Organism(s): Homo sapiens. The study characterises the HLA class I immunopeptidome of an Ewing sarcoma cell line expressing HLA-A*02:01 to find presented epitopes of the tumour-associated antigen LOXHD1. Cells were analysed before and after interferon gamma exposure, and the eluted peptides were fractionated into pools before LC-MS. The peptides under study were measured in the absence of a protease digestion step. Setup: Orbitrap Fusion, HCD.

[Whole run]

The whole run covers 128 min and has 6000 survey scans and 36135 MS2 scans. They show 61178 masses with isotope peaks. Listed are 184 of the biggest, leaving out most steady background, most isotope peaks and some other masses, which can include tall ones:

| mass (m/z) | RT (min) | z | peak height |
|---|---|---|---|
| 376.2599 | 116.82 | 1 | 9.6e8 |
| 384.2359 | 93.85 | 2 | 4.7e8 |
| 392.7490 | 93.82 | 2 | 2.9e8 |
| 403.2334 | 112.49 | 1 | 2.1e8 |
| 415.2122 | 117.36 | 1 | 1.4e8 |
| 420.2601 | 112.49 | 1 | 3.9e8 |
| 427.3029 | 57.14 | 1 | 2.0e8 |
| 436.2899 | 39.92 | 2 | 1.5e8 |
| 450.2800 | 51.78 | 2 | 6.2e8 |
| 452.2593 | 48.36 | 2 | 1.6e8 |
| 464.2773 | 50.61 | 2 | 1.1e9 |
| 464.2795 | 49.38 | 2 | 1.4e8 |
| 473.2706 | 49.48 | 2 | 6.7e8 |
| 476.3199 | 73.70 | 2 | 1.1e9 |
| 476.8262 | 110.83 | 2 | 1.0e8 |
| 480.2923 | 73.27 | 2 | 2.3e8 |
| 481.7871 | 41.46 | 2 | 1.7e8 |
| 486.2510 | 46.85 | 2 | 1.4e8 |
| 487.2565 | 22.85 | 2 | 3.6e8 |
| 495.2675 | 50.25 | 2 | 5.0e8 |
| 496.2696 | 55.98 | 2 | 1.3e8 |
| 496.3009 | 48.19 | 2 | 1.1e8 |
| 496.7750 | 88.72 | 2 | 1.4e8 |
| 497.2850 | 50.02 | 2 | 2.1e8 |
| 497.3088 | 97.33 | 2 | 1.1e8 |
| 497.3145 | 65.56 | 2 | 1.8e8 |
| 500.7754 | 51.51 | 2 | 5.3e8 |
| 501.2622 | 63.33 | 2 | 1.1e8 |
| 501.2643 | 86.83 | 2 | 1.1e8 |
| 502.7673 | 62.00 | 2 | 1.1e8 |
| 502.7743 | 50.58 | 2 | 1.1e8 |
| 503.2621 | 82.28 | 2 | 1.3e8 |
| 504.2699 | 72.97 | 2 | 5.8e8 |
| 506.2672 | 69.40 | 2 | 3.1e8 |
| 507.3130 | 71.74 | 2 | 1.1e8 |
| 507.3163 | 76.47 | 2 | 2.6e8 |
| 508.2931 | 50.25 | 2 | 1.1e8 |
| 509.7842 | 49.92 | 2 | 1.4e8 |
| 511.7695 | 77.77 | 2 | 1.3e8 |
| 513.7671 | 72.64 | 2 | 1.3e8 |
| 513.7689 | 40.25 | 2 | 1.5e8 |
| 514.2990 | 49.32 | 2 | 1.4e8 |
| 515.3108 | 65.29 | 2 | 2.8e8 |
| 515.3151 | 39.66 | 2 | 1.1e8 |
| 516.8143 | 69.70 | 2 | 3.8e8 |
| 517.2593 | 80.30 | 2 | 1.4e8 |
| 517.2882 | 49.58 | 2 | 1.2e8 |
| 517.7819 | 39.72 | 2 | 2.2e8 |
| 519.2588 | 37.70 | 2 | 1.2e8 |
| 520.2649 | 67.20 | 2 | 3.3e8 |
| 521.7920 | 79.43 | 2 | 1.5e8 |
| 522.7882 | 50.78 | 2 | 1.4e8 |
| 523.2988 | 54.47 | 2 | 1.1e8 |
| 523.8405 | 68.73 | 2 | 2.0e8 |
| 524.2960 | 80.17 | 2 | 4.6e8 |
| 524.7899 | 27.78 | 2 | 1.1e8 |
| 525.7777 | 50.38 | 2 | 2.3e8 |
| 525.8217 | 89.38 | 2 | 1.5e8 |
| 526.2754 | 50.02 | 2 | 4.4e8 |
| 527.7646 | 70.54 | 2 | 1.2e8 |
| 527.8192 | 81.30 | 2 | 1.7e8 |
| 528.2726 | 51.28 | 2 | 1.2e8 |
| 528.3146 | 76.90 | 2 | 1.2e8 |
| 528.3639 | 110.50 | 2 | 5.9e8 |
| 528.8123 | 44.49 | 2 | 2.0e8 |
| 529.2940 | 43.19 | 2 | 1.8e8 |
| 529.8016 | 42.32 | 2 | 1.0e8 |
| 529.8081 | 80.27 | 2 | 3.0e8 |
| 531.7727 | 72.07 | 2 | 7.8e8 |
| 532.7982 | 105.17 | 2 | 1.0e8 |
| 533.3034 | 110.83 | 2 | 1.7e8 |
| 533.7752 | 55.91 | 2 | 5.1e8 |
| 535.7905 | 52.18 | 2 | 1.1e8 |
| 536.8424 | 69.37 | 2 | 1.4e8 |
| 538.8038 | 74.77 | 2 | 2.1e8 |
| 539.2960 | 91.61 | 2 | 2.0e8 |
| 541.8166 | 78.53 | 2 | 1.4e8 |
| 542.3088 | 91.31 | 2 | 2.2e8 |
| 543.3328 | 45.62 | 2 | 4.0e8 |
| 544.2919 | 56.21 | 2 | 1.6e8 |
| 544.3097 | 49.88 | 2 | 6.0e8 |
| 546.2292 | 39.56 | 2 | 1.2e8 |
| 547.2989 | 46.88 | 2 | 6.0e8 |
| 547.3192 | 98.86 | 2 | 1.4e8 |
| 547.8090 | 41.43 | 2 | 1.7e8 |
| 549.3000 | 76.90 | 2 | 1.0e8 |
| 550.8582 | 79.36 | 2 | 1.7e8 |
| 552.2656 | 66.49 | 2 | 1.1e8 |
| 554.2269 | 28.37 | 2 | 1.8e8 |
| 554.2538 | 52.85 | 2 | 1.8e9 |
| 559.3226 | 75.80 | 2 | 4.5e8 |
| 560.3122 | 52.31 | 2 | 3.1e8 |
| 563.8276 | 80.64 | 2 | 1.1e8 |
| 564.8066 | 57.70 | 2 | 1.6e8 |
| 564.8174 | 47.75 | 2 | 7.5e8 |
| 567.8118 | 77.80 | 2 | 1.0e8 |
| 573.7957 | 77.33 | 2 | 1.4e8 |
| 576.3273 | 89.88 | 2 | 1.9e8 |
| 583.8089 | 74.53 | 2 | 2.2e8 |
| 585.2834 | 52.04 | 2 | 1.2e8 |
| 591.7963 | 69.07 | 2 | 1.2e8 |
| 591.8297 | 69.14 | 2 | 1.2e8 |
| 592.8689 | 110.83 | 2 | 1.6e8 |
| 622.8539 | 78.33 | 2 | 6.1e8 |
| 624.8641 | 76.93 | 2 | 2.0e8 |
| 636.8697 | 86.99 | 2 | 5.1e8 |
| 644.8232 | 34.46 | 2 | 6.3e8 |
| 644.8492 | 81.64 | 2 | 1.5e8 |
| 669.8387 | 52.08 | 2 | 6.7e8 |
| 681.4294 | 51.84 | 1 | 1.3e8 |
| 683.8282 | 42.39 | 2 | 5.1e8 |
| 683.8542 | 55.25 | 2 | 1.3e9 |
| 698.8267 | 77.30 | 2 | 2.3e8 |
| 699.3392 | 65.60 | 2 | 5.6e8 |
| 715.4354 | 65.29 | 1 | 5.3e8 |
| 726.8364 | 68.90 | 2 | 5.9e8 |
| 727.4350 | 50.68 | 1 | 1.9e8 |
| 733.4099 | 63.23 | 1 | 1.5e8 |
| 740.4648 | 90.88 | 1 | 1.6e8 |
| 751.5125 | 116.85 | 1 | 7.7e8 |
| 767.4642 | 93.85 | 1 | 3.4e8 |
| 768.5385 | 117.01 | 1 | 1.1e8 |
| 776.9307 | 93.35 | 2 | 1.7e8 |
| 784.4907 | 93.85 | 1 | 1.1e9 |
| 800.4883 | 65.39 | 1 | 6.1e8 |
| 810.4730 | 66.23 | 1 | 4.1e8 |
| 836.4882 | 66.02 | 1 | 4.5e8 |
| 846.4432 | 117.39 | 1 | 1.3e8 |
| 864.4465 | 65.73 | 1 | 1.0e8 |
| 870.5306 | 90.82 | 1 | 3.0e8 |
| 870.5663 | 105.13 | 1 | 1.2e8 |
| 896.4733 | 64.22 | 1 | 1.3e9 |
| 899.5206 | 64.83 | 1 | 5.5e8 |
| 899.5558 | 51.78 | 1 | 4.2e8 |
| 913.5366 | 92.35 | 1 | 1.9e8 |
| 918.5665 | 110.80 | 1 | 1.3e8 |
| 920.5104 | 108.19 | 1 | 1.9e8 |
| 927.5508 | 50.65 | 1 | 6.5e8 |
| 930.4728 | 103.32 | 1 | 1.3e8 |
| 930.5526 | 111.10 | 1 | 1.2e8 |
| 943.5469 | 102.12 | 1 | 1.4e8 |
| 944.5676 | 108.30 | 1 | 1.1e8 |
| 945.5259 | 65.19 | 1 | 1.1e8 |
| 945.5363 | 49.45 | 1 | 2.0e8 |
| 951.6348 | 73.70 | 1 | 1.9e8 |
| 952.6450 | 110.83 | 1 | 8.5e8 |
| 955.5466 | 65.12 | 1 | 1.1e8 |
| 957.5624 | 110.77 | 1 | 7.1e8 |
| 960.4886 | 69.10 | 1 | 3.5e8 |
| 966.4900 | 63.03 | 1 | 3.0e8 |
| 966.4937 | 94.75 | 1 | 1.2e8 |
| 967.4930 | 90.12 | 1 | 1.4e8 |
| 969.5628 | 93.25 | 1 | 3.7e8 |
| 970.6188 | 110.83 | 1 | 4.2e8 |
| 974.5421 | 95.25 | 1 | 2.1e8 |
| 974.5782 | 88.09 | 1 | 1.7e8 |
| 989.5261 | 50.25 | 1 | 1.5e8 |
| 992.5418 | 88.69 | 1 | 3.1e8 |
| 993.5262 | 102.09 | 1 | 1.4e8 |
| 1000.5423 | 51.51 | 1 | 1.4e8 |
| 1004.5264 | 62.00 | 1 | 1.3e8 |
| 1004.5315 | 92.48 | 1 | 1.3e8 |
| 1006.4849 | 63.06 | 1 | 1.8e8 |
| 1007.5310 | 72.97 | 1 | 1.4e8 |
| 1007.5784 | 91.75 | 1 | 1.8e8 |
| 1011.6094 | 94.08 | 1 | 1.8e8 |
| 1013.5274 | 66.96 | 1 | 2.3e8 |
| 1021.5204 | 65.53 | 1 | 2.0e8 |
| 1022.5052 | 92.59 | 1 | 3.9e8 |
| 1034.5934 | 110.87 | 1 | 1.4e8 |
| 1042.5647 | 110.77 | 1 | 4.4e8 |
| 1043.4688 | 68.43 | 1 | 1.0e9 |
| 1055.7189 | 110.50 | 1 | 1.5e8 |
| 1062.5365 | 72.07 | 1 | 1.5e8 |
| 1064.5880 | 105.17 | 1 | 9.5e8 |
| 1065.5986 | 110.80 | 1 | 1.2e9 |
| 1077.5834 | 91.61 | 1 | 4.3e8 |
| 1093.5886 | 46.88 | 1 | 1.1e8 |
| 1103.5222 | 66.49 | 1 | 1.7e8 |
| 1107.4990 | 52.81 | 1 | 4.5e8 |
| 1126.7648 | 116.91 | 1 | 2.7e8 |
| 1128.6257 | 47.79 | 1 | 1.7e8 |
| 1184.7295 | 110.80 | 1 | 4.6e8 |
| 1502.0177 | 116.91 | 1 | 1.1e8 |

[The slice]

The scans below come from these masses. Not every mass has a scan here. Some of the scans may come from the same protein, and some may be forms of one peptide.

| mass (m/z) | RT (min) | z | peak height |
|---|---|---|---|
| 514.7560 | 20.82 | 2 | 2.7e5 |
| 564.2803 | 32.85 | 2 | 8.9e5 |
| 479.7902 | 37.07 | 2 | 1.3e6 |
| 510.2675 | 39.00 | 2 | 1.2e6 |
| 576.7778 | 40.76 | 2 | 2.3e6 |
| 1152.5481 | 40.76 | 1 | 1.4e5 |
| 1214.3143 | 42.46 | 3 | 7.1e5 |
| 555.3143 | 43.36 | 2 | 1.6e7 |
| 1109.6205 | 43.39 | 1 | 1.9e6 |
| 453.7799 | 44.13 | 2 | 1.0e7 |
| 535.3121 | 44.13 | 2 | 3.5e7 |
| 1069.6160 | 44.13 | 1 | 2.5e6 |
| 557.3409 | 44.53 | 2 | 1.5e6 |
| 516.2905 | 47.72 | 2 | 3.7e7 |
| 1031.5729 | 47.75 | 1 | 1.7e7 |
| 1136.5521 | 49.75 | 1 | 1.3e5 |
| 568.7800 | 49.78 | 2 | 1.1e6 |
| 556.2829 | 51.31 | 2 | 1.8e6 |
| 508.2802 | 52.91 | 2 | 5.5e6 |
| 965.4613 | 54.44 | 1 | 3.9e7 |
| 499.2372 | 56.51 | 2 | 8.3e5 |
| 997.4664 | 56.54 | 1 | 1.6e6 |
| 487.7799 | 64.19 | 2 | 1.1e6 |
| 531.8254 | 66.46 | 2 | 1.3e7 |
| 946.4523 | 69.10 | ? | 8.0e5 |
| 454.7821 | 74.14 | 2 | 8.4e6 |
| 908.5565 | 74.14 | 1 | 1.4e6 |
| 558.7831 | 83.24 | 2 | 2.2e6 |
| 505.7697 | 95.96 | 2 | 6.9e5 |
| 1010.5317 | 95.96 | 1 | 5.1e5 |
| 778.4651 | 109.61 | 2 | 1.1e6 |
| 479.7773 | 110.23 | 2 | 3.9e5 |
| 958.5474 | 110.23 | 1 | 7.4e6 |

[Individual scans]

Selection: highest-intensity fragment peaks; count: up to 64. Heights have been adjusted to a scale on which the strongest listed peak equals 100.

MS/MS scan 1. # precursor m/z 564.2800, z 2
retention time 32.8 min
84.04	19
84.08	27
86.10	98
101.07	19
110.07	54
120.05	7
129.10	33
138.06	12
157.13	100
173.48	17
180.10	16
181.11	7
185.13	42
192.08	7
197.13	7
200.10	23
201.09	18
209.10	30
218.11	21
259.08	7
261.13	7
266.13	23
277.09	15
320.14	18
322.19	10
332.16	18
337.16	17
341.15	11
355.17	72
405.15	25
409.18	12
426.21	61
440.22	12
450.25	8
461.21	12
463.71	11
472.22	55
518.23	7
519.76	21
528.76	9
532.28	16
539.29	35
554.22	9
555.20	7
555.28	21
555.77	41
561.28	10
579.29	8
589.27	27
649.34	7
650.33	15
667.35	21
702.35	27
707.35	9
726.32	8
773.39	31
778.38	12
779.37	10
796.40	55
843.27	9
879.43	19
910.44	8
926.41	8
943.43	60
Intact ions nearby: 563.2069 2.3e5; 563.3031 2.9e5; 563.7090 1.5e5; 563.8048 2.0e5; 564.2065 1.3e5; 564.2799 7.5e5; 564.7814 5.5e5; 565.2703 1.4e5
Assignment: ALM(+15.99)EQIAHQA, probability 99%
Protein: Hsp90 co-chaperone Cdc37-like 1 (CDC37L1, Q7L3B6)
Ion assignments:
218.11  y2
355.17  y3
426.21  y4
539.29  y5
667.35  y6
796.40  y7
943.43  y8
472.22  y8++
528.76  y9++
185.13  b2
332.16  b3
461.21  b4
589.27  b5
702.35  b6
773.39  b7
910.44  b8
519.76  b9++
200.10  y2-H2O
201.09  y2-NH3
337.16  y3-H2O
409.18  y4-NH3
650.33  y6-NH3
778.38  y7-H2O
779.37  y7-NH3
879.43  y8-CH4SO
926.41  y8-NH3
440.22  y8-CH4SO++
463.71  y8-NH3++
157.13  a2
532.28  p-CH4SO++
555.28  p-H2O++
555.77  p-NH3++
181.11  internal-AH-CO
209.10  internal-AH
259.08  internal-M(+15.99)E-H2O
261.13  internal-LM(+15.99)
266.13  internal-HQ
277.09  internal-M(+15.99)E
322.19  internal-IAH
405.15  internal-M(+15.99)EQ
450.25  internal-QIAH
518.23  internal-LM(+15.99)EQ
84.04  immonium E-H2O
86.10  immonium L/I
101.07  immonium Q
110.07  immonium H

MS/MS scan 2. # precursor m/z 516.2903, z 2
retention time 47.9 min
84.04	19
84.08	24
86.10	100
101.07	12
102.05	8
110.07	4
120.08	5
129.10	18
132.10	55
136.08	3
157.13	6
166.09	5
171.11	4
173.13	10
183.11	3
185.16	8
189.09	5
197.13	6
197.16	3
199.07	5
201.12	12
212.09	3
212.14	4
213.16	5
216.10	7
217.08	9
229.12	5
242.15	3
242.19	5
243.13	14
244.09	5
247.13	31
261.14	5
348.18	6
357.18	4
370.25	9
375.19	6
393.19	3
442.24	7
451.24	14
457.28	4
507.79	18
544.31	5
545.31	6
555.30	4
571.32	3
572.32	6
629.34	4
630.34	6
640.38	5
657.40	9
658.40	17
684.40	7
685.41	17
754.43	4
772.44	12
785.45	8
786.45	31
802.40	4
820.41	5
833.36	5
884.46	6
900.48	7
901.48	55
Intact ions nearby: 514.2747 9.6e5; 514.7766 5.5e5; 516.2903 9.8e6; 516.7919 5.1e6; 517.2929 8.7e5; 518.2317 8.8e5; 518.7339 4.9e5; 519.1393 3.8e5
Assignment: KLQSSIQDL, probability 99%
Protein: Condensin-2 complex subunit G2 (NCAPG2, Q86XI2)
Ion assignments:
132.10  y1
247.13  y2
375.19  y3
242.19  b2
370.25  b3
457.28  b4
544.31  b5
657.40  b6
785.45  b7
900.48  b8
229.12  y2-H2O
357.18  y3-H2O
84.04  immonium Q-NH3
84.08  immonium K-NH3
86.10  immonium L/I
101.07  immonium Q

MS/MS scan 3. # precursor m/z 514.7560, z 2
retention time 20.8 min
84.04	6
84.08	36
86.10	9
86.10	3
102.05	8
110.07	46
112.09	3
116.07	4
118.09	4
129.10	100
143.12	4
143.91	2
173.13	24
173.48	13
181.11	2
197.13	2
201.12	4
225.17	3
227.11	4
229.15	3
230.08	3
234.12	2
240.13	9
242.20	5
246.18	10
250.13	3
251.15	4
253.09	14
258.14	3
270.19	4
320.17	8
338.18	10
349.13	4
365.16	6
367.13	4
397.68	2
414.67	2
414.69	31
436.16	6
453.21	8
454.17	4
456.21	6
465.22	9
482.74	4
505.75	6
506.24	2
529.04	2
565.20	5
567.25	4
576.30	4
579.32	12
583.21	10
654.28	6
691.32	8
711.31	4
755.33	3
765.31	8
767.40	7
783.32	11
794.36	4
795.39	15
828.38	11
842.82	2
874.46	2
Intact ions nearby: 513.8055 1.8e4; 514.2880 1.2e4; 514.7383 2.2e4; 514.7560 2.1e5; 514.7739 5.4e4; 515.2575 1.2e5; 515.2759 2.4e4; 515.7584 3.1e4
Assignment: SLHDNSEKV, probability 99%
Protein: Condensin-2 complex subunit G2 (NCAPG2, Q86XI2)
Ion assignments:
118.09  y1
246.18  y2
576.30  y5
691.32  y6
828.38  y7
414.69  y7++
201.12  b2
338.18  b3
453.21  b4
567.25  b5
654.28  b6
783.32  b7
456.21  b8++
229.15  y2-NH3
320.17  b3-H2O
765.31  b7-H2O
173.13  a2
755.33  a7
505.75  p-H2O++
506.24  p-NH3++
367.13  internal-HDN
454.17  internal-HDNS
84.04  immonium E-H2O
84.08  immonium K-NH3
86.10  immonium L/I
102.05  immonium E
110.07  immonium H

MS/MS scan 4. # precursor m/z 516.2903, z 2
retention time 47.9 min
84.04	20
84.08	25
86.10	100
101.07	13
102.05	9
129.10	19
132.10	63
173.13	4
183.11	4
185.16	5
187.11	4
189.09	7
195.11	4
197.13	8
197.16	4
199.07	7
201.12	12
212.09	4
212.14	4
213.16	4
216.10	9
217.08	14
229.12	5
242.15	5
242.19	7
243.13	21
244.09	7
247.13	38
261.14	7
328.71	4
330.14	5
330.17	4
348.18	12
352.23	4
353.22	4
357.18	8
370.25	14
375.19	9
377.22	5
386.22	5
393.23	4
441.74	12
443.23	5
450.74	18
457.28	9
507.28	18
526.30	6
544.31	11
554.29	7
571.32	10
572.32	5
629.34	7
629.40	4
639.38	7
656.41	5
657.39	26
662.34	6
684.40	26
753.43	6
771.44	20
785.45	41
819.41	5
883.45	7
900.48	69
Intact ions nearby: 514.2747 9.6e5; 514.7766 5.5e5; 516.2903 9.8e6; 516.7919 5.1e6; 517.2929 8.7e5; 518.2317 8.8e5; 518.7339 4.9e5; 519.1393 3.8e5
The same precursor as scan 2 and at about the same time. The peaks in common include that scan's b4, b5, b6, b7, b8, y1, y2 and y3.
Assignment: KLQSSIQDL, probability 99%
Protein: Condensin-2 complex subunit G2 (NCAPG2, Q86XI2)
Ion assignments:
132.10  y1
247.13  y2
375.19  y3
662.34  y6
242.19  b2
370.25  b3
457.28  b4
544.31  b5
657.39  b6
785.45  b7
393.23  b7++
900.48  b8
450.74  b8++
229.12  y2-H2O
357.18  y3-H2O
352.23  b3-H2O
353.22  b3-NH3
526.30  b5-H2O
639.38  b6-H2O
883.45  b8-NH3
441.74  b8-H2O++
629.40  a6
507.28  p-H2O++
173.13  internal-SI-CO
183.11  internal-SI-H2O
201.12  internal-SI
216.10  internal-QS
242.15  internal-LQ
244.09  internal-QD
84.04  immonium Q-NH3
84.08  immonium K-NH3
86.10  immonium L/I
101.07  immonium Q
Likely co-fragmented peptide: KLSQNISEL (2+, m/z 516.29): y2 261.14, y3 348.18, b5 571.32, b6 684.40, b7 771.44

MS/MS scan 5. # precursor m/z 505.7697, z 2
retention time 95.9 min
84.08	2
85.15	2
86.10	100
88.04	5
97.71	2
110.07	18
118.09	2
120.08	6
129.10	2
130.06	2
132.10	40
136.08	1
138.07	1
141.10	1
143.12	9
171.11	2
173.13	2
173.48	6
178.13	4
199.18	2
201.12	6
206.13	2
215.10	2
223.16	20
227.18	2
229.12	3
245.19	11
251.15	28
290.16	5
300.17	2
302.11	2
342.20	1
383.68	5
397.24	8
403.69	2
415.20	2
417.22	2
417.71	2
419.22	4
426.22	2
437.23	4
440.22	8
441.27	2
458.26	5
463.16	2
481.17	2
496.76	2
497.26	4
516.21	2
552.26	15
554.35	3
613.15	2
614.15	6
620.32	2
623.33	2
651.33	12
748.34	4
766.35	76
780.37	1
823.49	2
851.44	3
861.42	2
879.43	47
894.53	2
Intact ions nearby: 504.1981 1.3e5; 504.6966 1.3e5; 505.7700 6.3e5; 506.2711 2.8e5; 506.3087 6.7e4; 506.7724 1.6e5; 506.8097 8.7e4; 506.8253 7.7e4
Assignment: HLWDVDLL, probability 90%
Protein: Rho GTPase-activating protein 7 (DLC1, Q96QB1)
Ion assignments:
132.10  y1
245.19  y2
251.15  b2
437.23  b3
552.26  b4
651.33  b5
766.35  b6
383.68  b6++
879.43  b7
440.22  b7++
227.18  y2-H2O
342.20  y3-H2O
441.27  y4-H2O
419.22  b3-H2O
748.34  b6-H2O
861.42  b7-H2O
223.16  a2
623.33  a5
851.44  a7
496.76  p-H2O++
201.12  internal-DL-CO
215.10  internal-DV
229.12  internal-DL
300.17  internal-LW
302.11  internal-WD
415.20  internal-LWD
516.21  internal-WDVD
86.10  immonium L/I
88.04  immonium D
110.07  immonium H

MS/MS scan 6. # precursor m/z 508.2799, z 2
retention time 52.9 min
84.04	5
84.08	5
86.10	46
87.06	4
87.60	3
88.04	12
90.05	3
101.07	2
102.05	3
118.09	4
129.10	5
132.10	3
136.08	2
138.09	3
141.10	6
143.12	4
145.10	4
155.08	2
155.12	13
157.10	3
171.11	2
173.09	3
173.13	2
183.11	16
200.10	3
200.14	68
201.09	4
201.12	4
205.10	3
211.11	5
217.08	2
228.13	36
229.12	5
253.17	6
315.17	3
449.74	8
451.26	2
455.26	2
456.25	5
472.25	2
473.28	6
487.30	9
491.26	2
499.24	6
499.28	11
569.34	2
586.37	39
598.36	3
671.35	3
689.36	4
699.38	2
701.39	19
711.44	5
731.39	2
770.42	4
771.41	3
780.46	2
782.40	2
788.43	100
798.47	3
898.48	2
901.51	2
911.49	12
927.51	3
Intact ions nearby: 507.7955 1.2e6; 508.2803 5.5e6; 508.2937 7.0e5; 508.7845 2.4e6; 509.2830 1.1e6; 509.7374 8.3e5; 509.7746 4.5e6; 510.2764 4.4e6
Assignment: NLSDLRAQV, probability 99%
Protein: 5-oxoprolinase (OPLAH, O14841)
Ion assignments:
118.09  y1
473.28  y4
586.37  y5
701.39  y6
788.43  y7
901.51  y8
451.26  y8++
228.13  b2
315.17  b3
699.38  b6
770.42  b7
898.48  b8
449.74  b8++
229.12  y2-NH3
456.25  y4-NH3
569.34  y5-NH3
771.41  y7-NH3
211.11  b2-NH3
87.06  a1
200.14  a2
499.28  p-H2O++
173.13  internal-LS-CO
183.11  internal-LS-H2O
200.10  internal-AQ
201.12  internal-LS
472.25  internal-SDLR
84.04  immonium Q-NH3
86.10  immonium L/I
88.04  immonium D
101.07  immonium Q
Likely co-fragmented peptide: KLLQDISEA (2+, m/z 508.78): y1 90.05, b5 598.36, b6 711.44, b7 798.47, b8 927.51

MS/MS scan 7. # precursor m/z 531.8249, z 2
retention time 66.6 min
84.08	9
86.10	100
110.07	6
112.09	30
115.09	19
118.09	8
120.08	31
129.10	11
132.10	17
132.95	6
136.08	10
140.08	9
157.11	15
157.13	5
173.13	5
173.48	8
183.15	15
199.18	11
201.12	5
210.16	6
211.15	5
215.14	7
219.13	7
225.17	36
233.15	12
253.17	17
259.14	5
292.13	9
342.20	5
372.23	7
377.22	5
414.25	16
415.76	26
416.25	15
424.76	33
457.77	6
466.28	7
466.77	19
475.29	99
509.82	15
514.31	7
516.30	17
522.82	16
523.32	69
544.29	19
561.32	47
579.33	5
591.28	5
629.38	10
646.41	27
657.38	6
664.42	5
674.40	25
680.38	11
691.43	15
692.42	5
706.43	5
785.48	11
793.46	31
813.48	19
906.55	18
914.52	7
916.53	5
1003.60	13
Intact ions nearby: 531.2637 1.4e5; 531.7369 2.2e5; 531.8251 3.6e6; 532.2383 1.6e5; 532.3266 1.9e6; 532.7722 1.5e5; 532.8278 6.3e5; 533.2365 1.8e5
Assignment: RLSGFLRTL, probability 99%
Protein: Ribosomal oxygenase 2 (RIOX2, Q8IUF8)
Ion assignments:
132.10  y1
233.15  y2
706.43  y6
793.46  y7
906.55  y8
414.25  b4
561.32  b5
674.40  b6
415.76  b7++
466.28  b8++
215.14  y2-H2O
372.23  y3-NH3
253.17  b2-NH3
544.29  b5-NH3
657.38  b6-NH3
813.48  b7-NH3
914.52  b8-NH3
457.77  b8-NH3++
646.41  a6
522.82  p-H2O++
523.32  p-NH3++
173.13  internal-LS-CO
201.12  internal-LS
292.13  internal-SGF
86.10  immonium L/I
112.09  immonium R-NH3
120.08  immonium F

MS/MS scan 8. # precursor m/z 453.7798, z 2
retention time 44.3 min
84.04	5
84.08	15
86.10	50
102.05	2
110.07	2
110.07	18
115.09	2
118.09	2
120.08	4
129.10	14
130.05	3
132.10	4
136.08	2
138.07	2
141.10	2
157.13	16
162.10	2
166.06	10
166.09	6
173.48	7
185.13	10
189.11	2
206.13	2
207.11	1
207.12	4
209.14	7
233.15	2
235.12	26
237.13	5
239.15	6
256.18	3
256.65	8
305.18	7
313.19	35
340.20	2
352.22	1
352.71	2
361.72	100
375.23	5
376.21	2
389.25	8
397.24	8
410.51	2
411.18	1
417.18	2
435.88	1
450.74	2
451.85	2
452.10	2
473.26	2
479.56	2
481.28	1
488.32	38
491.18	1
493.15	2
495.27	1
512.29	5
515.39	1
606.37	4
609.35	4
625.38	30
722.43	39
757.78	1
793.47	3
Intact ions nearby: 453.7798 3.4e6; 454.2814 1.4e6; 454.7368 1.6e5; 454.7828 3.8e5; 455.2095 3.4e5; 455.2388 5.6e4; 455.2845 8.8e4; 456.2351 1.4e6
Assignment: LAPHVRTL, probability 99%
Protein: COP9 signalosome complex subunit 1 (GPS1, Q13098)
Ion assignments:
132.10  y1
233.15  y2
389.25  y3
488.32  y4
625.38  y5
313.19  y5++
722.43  y6
361.72  y6++
793.47  y7
397.24  y7++
185.13  b2
352.71  y6-H2O++
157.13  a2
207.12  internal-PH-CO
209.14  internal-HV-CO
235.12  internal-PH
237.13  internal-HV
256.18  internal-VR
86.10  immonium L/I
110.07  immonium H

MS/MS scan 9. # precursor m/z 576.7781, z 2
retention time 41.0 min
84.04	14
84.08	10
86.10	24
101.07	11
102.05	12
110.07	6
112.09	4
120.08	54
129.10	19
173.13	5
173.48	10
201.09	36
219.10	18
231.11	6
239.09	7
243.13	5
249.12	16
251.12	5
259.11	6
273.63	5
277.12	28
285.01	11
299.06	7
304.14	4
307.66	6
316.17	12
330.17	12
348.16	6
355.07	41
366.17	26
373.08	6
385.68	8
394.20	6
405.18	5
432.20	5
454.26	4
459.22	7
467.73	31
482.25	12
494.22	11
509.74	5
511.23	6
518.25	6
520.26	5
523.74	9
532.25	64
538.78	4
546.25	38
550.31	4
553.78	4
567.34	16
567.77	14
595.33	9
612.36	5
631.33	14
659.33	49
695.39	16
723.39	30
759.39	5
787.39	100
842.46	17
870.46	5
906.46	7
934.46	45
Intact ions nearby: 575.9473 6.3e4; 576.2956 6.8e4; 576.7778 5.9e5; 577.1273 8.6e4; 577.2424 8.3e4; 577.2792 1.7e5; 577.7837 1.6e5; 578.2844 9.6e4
Assignment: RM(+15.99)QNIQFEA, probability 99%
Protein: 17-beta-hydroxysteroid dehydrogenase 13 (HSD17B13, Q7Z5P4)
Ion assignments:
219.10  y2
366.17  y3
494.22  y4
304.14  b2
432.20  b3
546.25  b4
273.63  b4++
659.33  b5
330.17  b5++
787.39  b6
394.20  b6++
934.46  b7
467.73  b7++
532.25  b8++
201.09  y2-H2O
348.16  y3-H2O
482.25  b4-CH4SO
595.33  b5-CH4SO
723.39  b6-CH4SO
385.68  b6-NH3++
870.46  b7-CH4SO
459.22  b7-NH3++
523.74  b8-NH3++
518.25  a4
631.33  a5
759.39  a6
906.46  a7
567.77  p-H2O++
249.12  internal-FE-CO
259.11  internal-FE-H2O
277.12  internal-FE
405.18  internal-QFE
84.04  immonium E-H2O
86.10  immonium L/I
101.07  immonium Q
102.05  immonium E
112.09  immonium R-NH3
120.08  immonium F

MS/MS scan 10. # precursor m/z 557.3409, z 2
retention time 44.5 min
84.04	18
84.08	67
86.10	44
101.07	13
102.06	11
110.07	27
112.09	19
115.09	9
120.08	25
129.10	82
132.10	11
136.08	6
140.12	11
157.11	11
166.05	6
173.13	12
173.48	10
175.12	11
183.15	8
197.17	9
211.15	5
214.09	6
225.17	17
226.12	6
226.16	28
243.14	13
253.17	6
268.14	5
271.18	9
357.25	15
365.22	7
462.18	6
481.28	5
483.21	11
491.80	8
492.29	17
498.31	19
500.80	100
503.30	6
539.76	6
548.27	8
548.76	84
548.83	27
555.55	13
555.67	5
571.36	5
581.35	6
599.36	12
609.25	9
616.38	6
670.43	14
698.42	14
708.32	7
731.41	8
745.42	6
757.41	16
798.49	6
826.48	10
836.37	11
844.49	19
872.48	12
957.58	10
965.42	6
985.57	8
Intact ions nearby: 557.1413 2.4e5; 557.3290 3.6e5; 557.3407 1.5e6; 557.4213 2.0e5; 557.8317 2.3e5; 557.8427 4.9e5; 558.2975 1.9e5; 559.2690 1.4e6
Assignment: RLVETVQRL, probability 99%
Protein: Nuclear exosome regulator NRDE2 (NRDE2, Q9H7Z3)
Ion assignments:
132.10  y1
616.38  y5
745.42  y6
844.49  y7
957.58  y8
498.31  b4
599.36  b5
698.42  b6
826.48  b7
491.80  b8++
271.18  y2-NH3
253.17  b2-NH3
481.28  b4-NH3
581.35  b5-H2O
571.36  a5
670.43  a6
798.49  a7
548.83  p-NH3++
84.04  immonium E-H2O
86.10  immonium L/I
101.07  immonium Q
102.06  immonium E
112.09  immonium R-NH3

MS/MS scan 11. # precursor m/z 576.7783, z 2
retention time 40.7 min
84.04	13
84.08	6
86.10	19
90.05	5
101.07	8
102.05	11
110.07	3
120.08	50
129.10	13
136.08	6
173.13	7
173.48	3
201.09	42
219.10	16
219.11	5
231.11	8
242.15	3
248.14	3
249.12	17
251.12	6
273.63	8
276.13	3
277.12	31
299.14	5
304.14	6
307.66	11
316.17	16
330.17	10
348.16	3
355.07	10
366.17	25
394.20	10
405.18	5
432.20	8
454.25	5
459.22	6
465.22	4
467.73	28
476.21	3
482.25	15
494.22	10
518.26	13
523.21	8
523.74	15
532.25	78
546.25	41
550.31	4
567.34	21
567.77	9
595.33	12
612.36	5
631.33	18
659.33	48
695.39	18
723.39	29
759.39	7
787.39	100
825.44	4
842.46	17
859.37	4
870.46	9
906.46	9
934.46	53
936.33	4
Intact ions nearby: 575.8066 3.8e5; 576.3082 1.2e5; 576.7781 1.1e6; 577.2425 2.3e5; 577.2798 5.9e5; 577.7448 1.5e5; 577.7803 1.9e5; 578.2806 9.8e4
Same precursor as scan 9 and at about the same time. Shared peaks include that scan's b6, b6++, b7, b7++, b8++, y2, y3 and y4.
Assignment: RM(+15.99)QNIQFEA, probability 99%
Protein: 17-beta-hydroxysteroid dehydrogenase 13 (HSD17B13, Q7Z5P4)
Ion assignments:
90.05  y1
219.10  y2
366.17  y3
494.22  y4
304.14  b2
432.20  b3
546.25  b4
273.63  b4++
659.33  b5
330.17  b5++
787.39  b6
394.20  b6++
934.46  b7
467.73  b7++
532.25  b8++
201.09  y2-H2O
348.16  y3-H2O
476.21  y4-H2O
482.25  b4-CH4SO
595.33  b5-CH4SO
723.39  b6-CH4SO
870.46  b7-CH4SO
459.22  b7-NH3++
523.74  b8-NH3++
631.33  a5
759.39  a6
906.46  a7
567.77  p-H2O++
242.15  internal-IQ
248.14  internal-QF-CO
249.12  internal-FE-CO
276.13  internal-QF
277.12  internal-FE
405.18  internal-QFE
84.04  immonium E-H2O
86.10  immonium L/I
101.07  immonium Q
102.05  immonium E
120.08  immonium F

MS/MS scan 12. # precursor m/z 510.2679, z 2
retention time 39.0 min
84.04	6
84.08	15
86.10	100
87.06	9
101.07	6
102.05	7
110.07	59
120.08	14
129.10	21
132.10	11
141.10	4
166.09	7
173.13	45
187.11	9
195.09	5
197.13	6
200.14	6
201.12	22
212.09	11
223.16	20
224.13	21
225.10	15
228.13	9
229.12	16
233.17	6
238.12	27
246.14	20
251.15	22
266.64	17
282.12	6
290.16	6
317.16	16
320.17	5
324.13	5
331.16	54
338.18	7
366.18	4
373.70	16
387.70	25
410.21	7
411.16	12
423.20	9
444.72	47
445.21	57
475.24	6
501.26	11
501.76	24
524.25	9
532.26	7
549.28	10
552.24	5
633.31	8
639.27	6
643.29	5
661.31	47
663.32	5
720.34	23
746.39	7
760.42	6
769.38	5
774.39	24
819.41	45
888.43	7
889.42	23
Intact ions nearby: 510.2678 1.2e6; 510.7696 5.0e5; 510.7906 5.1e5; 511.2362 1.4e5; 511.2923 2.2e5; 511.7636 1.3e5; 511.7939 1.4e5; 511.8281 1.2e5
Assignment: HLSHGEINL, probability 99%
Protein: Endoplasmic reticulum membrane-associated RNA degradation protein (ERMARD, Q5T6L9)
Ion assignments:
132.10  y1
246.14  y2
769.38  y7
251.15  b2
338.18  b3
475.24  b4
238.12  b4++
532.26  b5
266.64  b5++
661.31  b6
331.16  b6++
774.39  b7
387.70  b7++
888.43  b8
444.72  b8++
228.13  y2-H2O
229.12  y2-NH3
320.17  b3-H2O
643.29  b6-H2O
223.16  a2
633.31  a6
746.39  a7
501.26  p-H2O++
501.76  p-NH3++
173.13  internal-LS-CO
195.09  internal-HG
201.12  internal-LS
225.10  internal-SH
282.12  internal-SHG
324.13  internal-HGE
411.16  internal-SHGE
84.04  immonium E-H2O
86.10  immonium L/I
87.06  immonium N
102.05  immonium E
110.07  immonium H

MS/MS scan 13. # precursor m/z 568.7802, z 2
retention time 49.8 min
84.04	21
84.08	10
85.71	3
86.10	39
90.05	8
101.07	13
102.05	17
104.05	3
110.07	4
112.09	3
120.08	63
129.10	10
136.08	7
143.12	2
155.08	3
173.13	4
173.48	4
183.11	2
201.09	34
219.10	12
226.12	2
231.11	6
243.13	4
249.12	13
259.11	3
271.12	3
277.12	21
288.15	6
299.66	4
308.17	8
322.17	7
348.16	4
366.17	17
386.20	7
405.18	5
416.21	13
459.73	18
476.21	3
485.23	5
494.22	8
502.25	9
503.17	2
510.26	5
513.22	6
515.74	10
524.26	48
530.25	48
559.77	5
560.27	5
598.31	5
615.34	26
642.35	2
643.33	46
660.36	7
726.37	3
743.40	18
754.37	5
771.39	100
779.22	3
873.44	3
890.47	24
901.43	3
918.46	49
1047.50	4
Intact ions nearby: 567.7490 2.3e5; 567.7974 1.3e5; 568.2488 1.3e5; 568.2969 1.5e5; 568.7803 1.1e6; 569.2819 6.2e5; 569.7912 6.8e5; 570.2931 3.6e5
Compared with scan 9, the neutral mass is about 16.00 Da lighter. Recurring here: that scan's y2, y3 and y4. Moved by the same mass, divided by the ion's charge: that scan's b2 to 288.15, b3 to 416.21, b4 to 530.25, b5 to 643.33, b5++ to 322.17.
Assignment: RMQNIQFEA, probability 99%
Protein: 17-beta-hydroxysteroid dehydrogenase 13 (HSD17B13, Q7Z5P4)
Ion assignments:
90.05  y1
219.10  y2
366.17  y3
494.22  y4
288.15  b2
416.21  b3
530.25  b4
643.33  b5
322.17  b5++
771.39  b6
386.20  b6++
918.46  b7
459.73  b7++
1047.50  b8
524.26  b8++
201.09  y2-H2O
348.16  y3-H2O
476.21  y4-H2O
271.12  b2-NH3
513.22  b4-NH3
754.37  b6-NH3
901.43  b7-NH3
515.74  b8-NH3++
502.25  a4
615.34  a5
743.40  a6
890.47  a7
559.77  p-H2O++
560.27  p-NH3++
249.12  internal-FE-CO
259.11  internal-FE-H2O
277.12  internal-FE
405.18  internal-QFE
84.04  immonium E-H2O
86.10  immonium L/I
101.07  immonium Q
102.05  immonium E
104.05  immonium M
112.09  immonium R-NH3
120.08  immonium F

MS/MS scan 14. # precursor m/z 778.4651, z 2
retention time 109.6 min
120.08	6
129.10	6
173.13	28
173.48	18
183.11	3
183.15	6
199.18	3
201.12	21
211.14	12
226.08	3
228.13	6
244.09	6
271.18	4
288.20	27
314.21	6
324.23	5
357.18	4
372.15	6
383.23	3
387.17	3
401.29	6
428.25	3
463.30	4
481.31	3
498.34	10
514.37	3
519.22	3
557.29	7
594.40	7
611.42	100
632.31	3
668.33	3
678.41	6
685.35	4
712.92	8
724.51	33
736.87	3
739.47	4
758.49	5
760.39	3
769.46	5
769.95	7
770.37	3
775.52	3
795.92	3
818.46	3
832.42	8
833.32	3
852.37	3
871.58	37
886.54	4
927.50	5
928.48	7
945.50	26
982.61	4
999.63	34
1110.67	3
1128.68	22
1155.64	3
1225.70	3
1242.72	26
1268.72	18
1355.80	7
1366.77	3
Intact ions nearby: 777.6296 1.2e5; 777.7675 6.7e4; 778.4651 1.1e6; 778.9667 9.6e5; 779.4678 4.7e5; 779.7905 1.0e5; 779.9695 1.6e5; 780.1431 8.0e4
Assignment: SLLNEQFLPLIRL, probability 99%
Protein: HEAT repeat-containing protein 1 (HEATR1, Q9H583)
Ion assignments:
288.20  y2
401.29  y3
514.37  y4
611.42  y5
724.51  y6
871.58  y7
999.63  y8
1128.68  y9
1242.72  y10
1355.80  y11
678.41  y11++
201.12  b2
314.21  b3
428.25  b4
557.29  b5
685.35  b6
832.42  b7
945.50  b8
1155.64  b10
1268.72  b11
712.92  b12++
271.18  y2-NH3
594.40  y5-NH3
982.61  y8-NH3
1110.67  y9-H2O
1225.70  y10-NH3
183.11  b2-H2O
668.33  b6-NH3
927.50  b8-H2O
928.48  b8-NH3
173.13  a2
769.46  p-H2O++
769.95  p-NH3++
183.15  internal-LP-CO
211.14  internal-LP
226.08  internal-NE-H2O
228.13  internal-LN
244.09  internal-NE
324.23  internal-LPL
357.18  internal-LNE
372.15  internal-NEQ
519.22  internal-NEQF
120.08  immonium F

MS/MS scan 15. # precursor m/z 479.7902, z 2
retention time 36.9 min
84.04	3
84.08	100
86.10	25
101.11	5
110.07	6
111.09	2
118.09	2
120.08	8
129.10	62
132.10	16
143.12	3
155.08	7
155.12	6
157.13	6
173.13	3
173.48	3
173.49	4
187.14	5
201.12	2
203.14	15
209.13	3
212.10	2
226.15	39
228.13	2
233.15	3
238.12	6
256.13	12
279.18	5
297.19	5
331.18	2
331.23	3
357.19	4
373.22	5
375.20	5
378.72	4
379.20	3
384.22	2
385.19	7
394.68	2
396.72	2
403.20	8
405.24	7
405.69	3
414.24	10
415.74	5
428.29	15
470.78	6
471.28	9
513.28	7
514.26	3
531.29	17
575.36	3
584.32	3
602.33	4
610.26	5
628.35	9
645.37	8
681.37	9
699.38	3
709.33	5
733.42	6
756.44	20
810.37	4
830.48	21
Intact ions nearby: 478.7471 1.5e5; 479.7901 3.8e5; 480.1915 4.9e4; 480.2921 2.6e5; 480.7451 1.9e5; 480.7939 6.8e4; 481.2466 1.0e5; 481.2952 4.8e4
Assignment: KPGTFPKAL, probability 99%
Protein: Rho GTPase-activating protein 7 (DLC1, Q96QB1) (or a close relative)
Ion assignments:
132.10  y1
203.14  y2
331.23  y3
428.29  y4
575.36  y5
733.42  y7
830.48  y8
415.74  y8++
226.15  b2
384.22  b4
531.29  b5
628.35  b6
756.44  b7
378.72  b7++
414.24  b8++
209.13  b2-NH3
513.28  b5-H2O
514.26  b5-NH3
405.24  b8-H2O++
101.11  a1
470.78  p-H2O++
471.28  p-NH3++
155.08  internal-PG
238.12  internal-PGT-H2O
256.13  internal-PGT
297.19  internal-PKA
373.22  internal-FPK
403.20  internal-PGTF
84.08  immonium K-NH3
86.10  immonium L/I
120.08  immonium F

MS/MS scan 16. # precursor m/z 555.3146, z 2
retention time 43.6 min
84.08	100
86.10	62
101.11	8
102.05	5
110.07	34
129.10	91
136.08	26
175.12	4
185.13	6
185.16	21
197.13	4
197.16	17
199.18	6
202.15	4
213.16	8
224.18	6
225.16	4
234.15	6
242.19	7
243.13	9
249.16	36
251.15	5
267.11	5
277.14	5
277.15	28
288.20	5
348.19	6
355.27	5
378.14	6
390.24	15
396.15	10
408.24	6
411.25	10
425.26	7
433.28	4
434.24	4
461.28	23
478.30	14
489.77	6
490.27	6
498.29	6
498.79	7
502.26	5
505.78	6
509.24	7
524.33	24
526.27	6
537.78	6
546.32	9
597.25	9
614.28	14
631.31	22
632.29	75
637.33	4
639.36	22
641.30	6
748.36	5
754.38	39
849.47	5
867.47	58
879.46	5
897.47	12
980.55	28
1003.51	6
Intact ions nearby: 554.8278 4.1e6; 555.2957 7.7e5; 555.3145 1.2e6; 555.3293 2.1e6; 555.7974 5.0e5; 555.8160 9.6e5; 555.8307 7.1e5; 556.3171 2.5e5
Assignment: VLEEHLKEI, probability 95%
Protein: HEAT repeat-containing protein 1 (HEATR1, Q9H583)
Ion assignments:
897.47  y7
505.78  y8++
213.16  b2
849.47  b7
489.77  b8++
243.13  y2-H2O
879.46  y7-H2O
185.16  a2
84.08  immonium K-NH3
86.10  immonium L/I
101.11  immonium K
102.05  immonium E
110.07  immonium H
490.27  b8++ 13C
Likely co-fragmented peptide: KLIDDVHRL (2+, m/z 554.83): b2 242.19, y2 288.20, b3 355.27, y3 425.26, y4 524.33, y5 639.36, y6 754.38, y7 867.47, y8 980.55

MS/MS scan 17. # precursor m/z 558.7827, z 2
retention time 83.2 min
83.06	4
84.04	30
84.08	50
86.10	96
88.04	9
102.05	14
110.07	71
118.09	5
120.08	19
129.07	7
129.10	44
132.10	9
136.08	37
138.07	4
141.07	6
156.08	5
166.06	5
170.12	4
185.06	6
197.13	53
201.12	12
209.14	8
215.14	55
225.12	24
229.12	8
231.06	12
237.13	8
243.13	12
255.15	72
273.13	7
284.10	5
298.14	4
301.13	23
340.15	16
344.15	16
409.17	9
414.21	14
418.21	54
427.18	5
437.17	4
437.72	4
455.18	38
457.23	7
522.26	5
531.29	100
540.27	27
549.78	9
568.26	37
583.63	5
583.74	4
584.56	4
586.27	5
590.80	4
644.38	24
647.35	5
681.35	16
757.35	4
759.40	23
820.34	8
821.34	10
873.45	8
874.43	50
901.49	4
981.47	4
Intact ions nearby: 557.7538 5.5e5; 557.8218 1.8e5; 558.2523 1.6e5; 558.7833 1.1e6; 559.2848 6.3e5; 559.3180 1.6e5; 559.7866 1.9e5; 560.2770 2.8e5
Assignment: ELDDILYHV, probability 99%
Protein: Rho GTPase-activating protein 7 (DLC1, Q96QB1)
Ion assignments:
118.09  y1
255.15  y2
418.21  y3
531.29  y4
644.38  y5
759.40  y6
874.43  y7
437.72  y7++
243.13  b2
586.27  b5
237.13  y2-H2O
225.12  b2-H2O
340.15  b3-H2O
455.18  b4-H2O
568.26  b5-H2O
681.35  b6-H2O
981.47  b8-H2O
102.05  a1
215.14  a2
549.78  p-H2O++
201.12  internal-LD-CO
229.12  internal-LD
231.06  internal-DD
273.13  internal-YH-CO
301.13  internal-YH
344.15  internal-LDD
414.21  internal-LYH
457.23  internal-LDDI
84.04  immonium E-H2O
86.10  immonium L/I
88.04  immonium D
110.07  immonium H
136.08  immonium Y

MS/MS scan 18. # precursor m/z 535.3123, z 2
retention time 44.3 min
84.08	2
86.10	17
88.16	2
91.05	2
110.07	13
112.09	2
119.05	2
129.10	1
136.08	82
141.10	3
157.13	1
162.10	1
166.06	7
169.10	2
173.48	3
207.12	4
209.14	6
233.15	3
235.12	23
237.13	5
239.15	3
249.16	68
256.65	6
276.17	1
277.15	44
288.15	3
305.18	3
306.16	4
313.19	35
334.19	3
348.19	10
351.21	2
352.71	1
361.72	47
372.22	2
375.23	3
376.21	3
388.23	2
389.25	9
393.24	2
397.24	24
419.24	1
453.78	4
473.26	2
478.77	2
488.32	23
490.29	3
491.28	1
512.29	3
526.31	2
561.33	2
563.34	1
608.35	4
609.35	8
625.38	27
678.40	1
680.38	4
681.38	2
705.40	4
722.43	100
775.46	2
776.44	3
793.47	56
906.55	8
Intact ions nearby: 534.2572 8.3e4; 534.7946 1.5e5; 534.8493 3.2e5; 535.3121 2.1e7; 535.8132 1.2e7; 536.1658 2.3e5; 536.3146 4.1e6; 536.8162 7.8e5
Against scan 8, this peptide measures about 163.07 Da heavier. The peaks in common include that scan's y3, y4, y5, y5++, y6, y6++, y7 and y7++. Moved by the same mass: scan 8's b2 to 348.19 (b3 here).
Assignment: YLAPHVRTL, probability 99%
Protein: COP9 signalosome complex subunit 1 (GPS1, Q13098)
Ion assignments:
233.15  y2
389.25  y3
488.32  y4
625.38  y5
313.19  y5++
722.43  y6
361.72  y6++
793.47  y7
397.24  y7++
906.55  y8
453.78  y8++
277.15  b2
348.19  b3
681.38  b6
419.24  b7++
372.22  y3-NH3
608.35  y5-NH3
705.40  y6-NH3
352.71  y6-H2O++
775.46  y7-H2O
776.44  y7-NH3
388.23  y7-H2O++
249.16  a2
526.31  p-H2O++
141.10  internal-AP-CO
169.10  internal-AP
207.12  internal-PH-CO
209.14  internal-HV-CO
235.12  internal-PH
237.13  internal-HV
306.16  internal-APH
334.19  internal-PHV
393.24  internal-HVR
490.29  internal-PHVR
86.10  immonium L/I
110.07  immonium H
112.09  immonium R-NH3
136.08  immonium Y

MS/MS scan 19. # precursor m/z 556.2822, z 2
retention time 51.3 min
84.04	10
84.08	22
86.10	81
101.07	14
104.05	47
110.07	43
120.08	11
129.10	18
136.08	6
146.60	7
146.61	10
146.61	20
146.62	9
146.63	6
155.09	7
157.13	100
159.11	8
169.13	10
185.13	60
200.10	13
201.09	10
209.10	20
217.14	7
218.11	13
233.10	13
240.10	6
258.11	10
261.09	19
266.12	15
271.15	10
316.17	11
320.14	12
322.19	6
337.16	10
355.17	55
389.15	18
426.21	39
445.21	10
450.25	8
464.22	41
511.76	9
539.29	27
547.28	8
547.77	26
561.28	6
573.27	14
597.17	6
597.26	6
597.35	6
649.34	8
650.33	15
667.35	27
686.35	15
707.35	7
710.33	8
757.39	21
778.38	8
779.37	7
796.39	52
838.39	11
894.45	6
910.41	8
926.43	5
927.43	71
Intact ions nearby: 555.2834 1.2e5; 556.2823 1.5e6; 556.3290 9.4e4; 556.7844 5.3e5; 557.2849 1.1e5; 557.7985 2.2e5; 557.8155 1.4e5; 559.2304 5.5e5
Compared with scan 1, this peptide measures about 16.00 Da lighter. Shared peaks include scan 1's b2, y2, y3, y4, y5, y6 and y7. Moved by the same mass: that scan's b3 to 316.17, b4 to 445.21, b5 to 573.27, b6 to 686.35, b7 to 757.39.
Assignment: ALMEQIAHQA, probability 99%
Protein: Hsp90 co-chaperone Cdc37-like 1 (CDC37L1, Q7L3B6)
Ion assignments:
218.11  y2
355.17  y3
426.21  y4
539.29  y5
667.35  y6
796.39  y7
927.43  y8
464.22  y8++
185.13  b2
316.17  b3
445.21  b4
573.27  b5
686.35  b6
757.39  b7
894.45  b8
511.76  b9++
200.10  y2-H2O
201.09  y2-NH3
337.16  y3-H2O
650.33  y6-NH3
778.38  y7-H2O
779.37  y7-NH3
910.41  y8-NH3
157.13  a2
547.28  p-H2O++
547.77  p-NH3++
209.10  internal-AH
233.10  internal-ME-CO
240.10  internal-EQ-H2O
258.11  internal-EQ
261.09  internal-ME
266.12  internal-HQ
322.19  internal-IAH
389.15  internal-MEQ
450.25  internal-QIAH
84.04  immonium E-H2O
86.10  immonium L/I
101.07  immonium Q
104.05  immonium M
110.07  immonium H

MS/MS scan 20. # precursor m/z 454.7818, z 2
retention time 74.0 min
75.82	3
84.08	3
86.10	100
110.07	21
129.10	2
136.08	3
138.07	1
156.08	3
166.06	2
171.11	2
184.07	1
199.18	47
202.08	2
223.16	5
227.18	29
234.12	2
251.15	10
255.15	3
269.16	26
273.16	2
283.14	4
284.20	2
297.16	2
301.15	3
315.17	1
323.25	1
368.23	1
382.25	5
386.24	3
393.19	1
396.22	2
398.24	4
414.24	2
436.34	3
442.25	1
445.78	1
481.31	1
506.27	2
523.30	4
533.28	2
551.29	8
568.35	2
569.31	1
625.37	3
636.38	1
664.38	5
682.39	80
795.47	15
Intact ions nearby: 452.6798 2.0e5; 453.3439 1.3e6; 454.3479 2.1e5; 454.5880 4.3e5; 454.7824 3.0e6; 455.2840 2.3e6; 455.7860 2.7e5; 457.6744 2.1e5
Assignment: ILGGSVLHL, probability 99%
Protein: Ubiquitin-like protein NEDD8 (NEDD8, Q15843)
Ion assignments:
269.16  y2
382.25  y3
481.31  y4
568.35  y5
625.37  y6
682.39  y7
795.47  y8
398.24  y8++
227.18  b2
284.20  b3
251.15  y2-H2O
664.38  y7-H2O
199.18  a2
445.78  p-H2O++
171.11  internal-LG
184.07  internal-GGS-H2O
202.08  internal-GGS
301.15  internal-GGSV
315.17  internal-LGGS
86.10  immonium L/I
110.07  immonium H

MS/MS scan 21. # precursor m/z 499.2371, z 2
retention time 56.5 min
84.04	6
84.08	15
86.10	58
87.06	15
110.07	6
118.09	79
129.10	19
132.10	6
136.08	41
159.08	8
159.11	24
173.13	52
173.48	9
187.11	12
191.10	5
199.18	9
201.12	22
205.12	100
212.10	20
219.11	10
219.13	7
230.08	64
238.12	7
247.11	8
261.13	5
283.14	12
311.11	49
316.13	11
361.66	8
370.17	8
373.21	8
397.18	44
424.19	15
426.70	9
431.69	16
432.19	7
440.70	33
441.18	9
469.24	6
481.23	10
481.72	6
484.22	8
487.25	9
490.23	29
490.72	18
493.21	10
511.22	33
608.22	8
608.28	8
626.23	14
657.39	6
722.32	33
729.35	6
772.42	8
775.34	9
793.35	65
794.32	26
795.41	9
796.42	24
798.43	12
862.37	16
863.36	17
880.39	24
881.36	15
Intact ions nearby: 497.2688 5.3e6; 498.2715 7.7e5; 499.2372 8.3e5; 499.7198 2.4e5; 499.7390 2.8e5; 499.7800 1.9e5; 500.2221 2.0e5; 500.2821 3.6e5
Assignment: YM(+15.99)LSPNASV, probability 99%
Protein: GATOR1 complex protein NPRL3 (NPRL3, Q12980)
Ion assignments:
118.09  y1
205.12  y2
487.25  y5
311.11  b2
424.19  b3
511.22  b4
608.28  b5
722.32  b6
793.35  b7
880.39  b8
187.11  y2-H2O
469.24  y5-H2O
247.11  b2-CH4SO
493.21  b4-H2O
729.35  b7-CH4SO
775.34  b7-H2O
862.37  b8-H2O
863.36  b8-NH3
490.23  p-H2O++
490.72  p-NH3++
159.08  internal-AS
173.13  internal-LS-CO
201.12  internal-LS
212.10  internal-PN
261.13  internal-M(+15.99)L
283.14  internal-PNA
370.17  internal-SPNA
86.10  immonium L/I
87.06  immonium N
136.08  immonium Y
Likely co-fragmented peptide: YM(+15.99)PMSPASV (2+, m/z 499.72): y4 373.21, b5 626.23, b7 794.32, b8 881.36

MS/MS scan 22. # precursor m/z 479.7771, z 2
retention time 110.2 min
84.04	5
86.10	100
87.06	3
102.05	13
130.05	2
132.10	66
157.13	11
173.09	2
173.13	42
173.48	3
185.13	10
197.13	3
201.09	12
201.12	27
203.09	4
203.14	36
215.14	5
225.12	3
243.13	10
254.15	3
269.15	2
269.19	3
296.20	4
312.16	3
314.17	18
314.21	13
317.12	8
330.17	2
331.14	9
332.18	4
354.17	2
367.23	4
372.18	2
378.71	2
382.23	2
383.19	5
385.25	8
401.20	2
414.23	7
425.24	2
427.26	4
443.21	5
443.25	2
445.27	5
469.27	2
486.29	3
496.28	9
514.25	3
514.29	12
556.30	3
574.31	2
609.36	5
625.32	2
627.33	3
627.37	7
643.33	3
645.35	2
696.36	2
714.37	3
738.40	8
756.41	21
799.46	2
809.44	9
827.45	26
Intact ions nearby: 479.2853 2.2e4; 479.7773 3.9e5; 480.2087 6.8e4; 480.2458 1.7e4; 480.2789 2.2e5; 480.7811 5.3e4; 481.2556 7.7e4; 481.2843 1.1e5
Assignment: SLLAELEAI, probability 99%
Protein: Transcription termination factor 2 (TTF2, Q9UNY4)
Ion assignments:
132.10  y1
203.14  y2
332.18  y3
445.27  y4
574.31  y5
645.35  y6
201.12  b2
314.21  b3
385.25  b4
514.29  b5
627.37  b6
756.41  b7
827.45  b8
185.13  y2-H2O
314.17  y3-H2O
427.26  y4-H2O
556.30  y5-H2O
296.20  b3-H2O
367.23  b4-H2O
496.28  b5-H2O
609.36  b6-H2O
738.40  b7-H2O
809.44  b8-H2O
173.13  a2
486.29  a5
799.46  a8
173.09  internal-AE-CO
201.09  internal-AE
215.14  internal-EL-CO
225.12  internal-EL-H2O
243.13  internal-EL
354.17  internal-ELE-H2O
372.18  internal-ELE
443.21  internal-AELE
84.04  immonium E-H2O
86.10  immonium L/I
102.05  immonium E

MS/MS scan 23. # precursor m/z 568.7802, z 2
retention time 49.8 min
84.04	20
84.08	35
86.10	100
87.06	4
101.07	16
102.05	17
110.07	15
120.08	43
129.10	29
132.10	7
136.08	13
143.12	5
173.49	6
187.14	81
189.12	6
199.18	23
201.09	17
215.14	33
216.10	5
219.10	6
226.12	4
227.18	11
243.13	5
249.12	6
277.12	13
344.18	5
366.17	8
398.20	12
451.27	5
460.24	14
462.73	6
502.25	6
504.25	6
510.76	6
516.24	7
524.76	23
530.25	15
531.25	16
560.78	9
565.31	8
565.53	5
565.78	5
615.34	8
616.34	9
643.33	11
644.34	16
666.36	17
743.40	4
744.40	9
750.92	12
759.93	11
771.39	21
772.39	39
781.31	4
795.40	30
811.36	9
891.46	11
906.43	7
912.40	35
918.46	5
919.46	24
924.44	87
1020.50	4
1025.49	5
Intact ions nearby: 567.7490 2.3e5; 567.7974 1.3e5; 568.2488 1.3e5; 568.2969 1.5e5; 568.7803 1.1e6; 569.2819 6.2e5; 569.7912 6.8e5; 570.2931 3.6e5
The same precursor as scan 13 and at about the same time. Recurring here: scan 13's b4, b5, b6, b7, y2 and y3.
Assignment: RMQNIQFEA, probability 95%
Protein: 17-beta-hydroxysteroid dehydrogenase 13 (HSD17B13, Q7Z5P4)
Ion assignments:
219.10  y2
366.17  y3
530.25  b4
643.33  b5
771.39  b6
918.46  b7
201.09  y2-H2O
502.25  a4
615.34  a5
743.40  a6
84.04  immonium E-H2O
86.10  immonium L/I
87.06  immonium N
101.07  immonium Q
102.05  immonium E
120.08  immonium F

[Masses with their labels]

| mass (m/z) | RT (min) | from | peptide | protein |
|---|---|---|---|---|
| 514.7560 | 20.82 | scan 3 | SLHDNSEKV | NCAPG2 |
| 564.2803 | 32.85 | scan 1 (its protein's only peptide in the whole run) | ALM(+15.99)EQIAHQA | CDC37L1 (rests on one peptide) |
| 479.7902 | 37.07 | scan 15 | KPGTFPKAL | DLC1 (or a close relative) |
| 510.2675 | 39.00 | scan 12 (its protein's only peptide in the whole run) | HLSHGEINL | ERMARD (rests on one peptide) |
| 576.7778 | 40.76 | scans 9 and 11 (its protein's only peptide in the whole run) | RM(+15.99)QNIQFEA | HSD17B13 (rests on one peptide) |
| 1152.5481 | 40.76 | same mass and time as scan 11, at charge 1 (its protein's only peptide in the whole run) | RM(+15.99)QNIQFEA | HSD17B13 (rests on one peptide) |
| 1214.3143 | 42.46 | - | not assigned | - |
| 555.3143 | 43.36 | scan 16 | VLEEHLKEI | HEATR1 |
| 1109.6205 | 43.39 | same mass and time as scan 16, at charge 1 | VLEEHLKEI | HEATR1 |
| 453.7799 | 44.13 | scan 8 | LAPHVRTL | GPS1 |
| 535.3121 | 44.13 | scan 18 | YLAPHVRTL | GPS1 |
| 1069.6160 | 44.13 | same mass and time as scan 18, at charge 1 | YLAPHVRTL | GPS1 |
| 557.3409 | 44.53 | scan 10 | RLVETVQRL | NRDE2 |
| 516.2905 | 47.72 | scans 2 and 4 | KLQSSIQDL | NCAPG2 |
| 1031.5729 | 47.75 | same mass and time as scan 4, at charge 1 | KLQSSIQDL | NCAPG2 |
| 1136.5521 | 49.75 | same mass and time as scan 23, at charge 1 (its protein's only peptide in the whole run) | RMQNIQFEA | HSD17B13 (rests on one peptide) |
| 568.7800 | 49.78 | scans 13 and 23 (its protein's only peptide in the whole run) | RMQNIQFEA | HSD17B13 (rests on one peptide) |
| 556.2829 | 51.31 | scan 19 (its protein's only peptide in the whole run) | ALMEQIAHQA | CDC37L1 (rests on one peptide) |
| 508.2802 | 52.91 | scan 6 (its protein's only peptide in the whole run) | NLSDLRAQV | OPLAH (rests on one peptide) |
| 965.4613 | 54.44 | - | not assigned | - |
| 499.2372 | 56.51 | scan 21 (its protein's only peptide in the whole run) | YM(+15.99)LSPNASV | NPRL3 (rests on one peptide) |
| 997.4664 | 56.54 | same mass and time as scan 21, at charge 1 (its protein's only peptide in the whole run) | YM(+15.99)LSPNASV | NPRL3 (rests on one peptide) |
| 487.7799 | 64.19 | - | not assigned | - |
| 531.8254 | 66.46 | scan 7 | RLSGFLRTL | RIOX2 |
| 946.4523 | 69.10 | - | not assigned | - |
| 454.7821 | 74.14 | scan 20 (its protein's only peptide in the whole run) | ILGGSVLHL | NEDD8 (rests on one peptide) |
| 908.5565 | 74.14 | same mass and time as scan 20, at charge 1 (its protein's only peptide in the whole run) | ILGGSVLHL | NEDD8 (rests on one peptide) |
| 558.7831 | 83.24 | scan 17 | ELDDILYHV | DLC1 |
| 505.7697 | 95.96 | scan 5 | HLWDVDLL | DLC1 |
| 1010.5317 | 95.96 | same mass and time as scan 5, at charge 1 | HLWDVDLL | DLC1 |
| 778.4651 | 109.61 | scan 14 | SLLNEQFLPLIRL | HEATR1 |
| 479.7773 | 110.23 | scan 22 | SLLAELEAI | TTF2 |
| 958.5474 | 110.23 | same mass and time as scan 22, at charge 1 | SLLAELEAI | TTF2 |

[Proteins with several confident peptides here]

- Scans 2, 3 and 4: 2 peptides of Condensin-2 complex subunit G2 (NCAPG2, Q86XI2). These scans cover residues 139-147 and 467-475 of its 1143 residues.
- Scans 5, 15 and 17: 3 peptides of Rho GTPase-activating protein 7 (DLC1, Q96QB1). These scans cover residues 814-822, 905-913 and 1390-1397 of its 1528 residues. 1 of the peptides could also come from a close relative.
- Scans 8 and 18: 2 peptides of COP9 signalosome complex subunit 1 (GPS1, Q13098). These scans cover residues 357-365 of its 491 residues.
- Scans 14 and 16: 2 peptides of HEAT repeat-containing protein 1 (HEATR1, Q9H583). These scans cover residues 419-431 and 443-451 of its 2144 residues.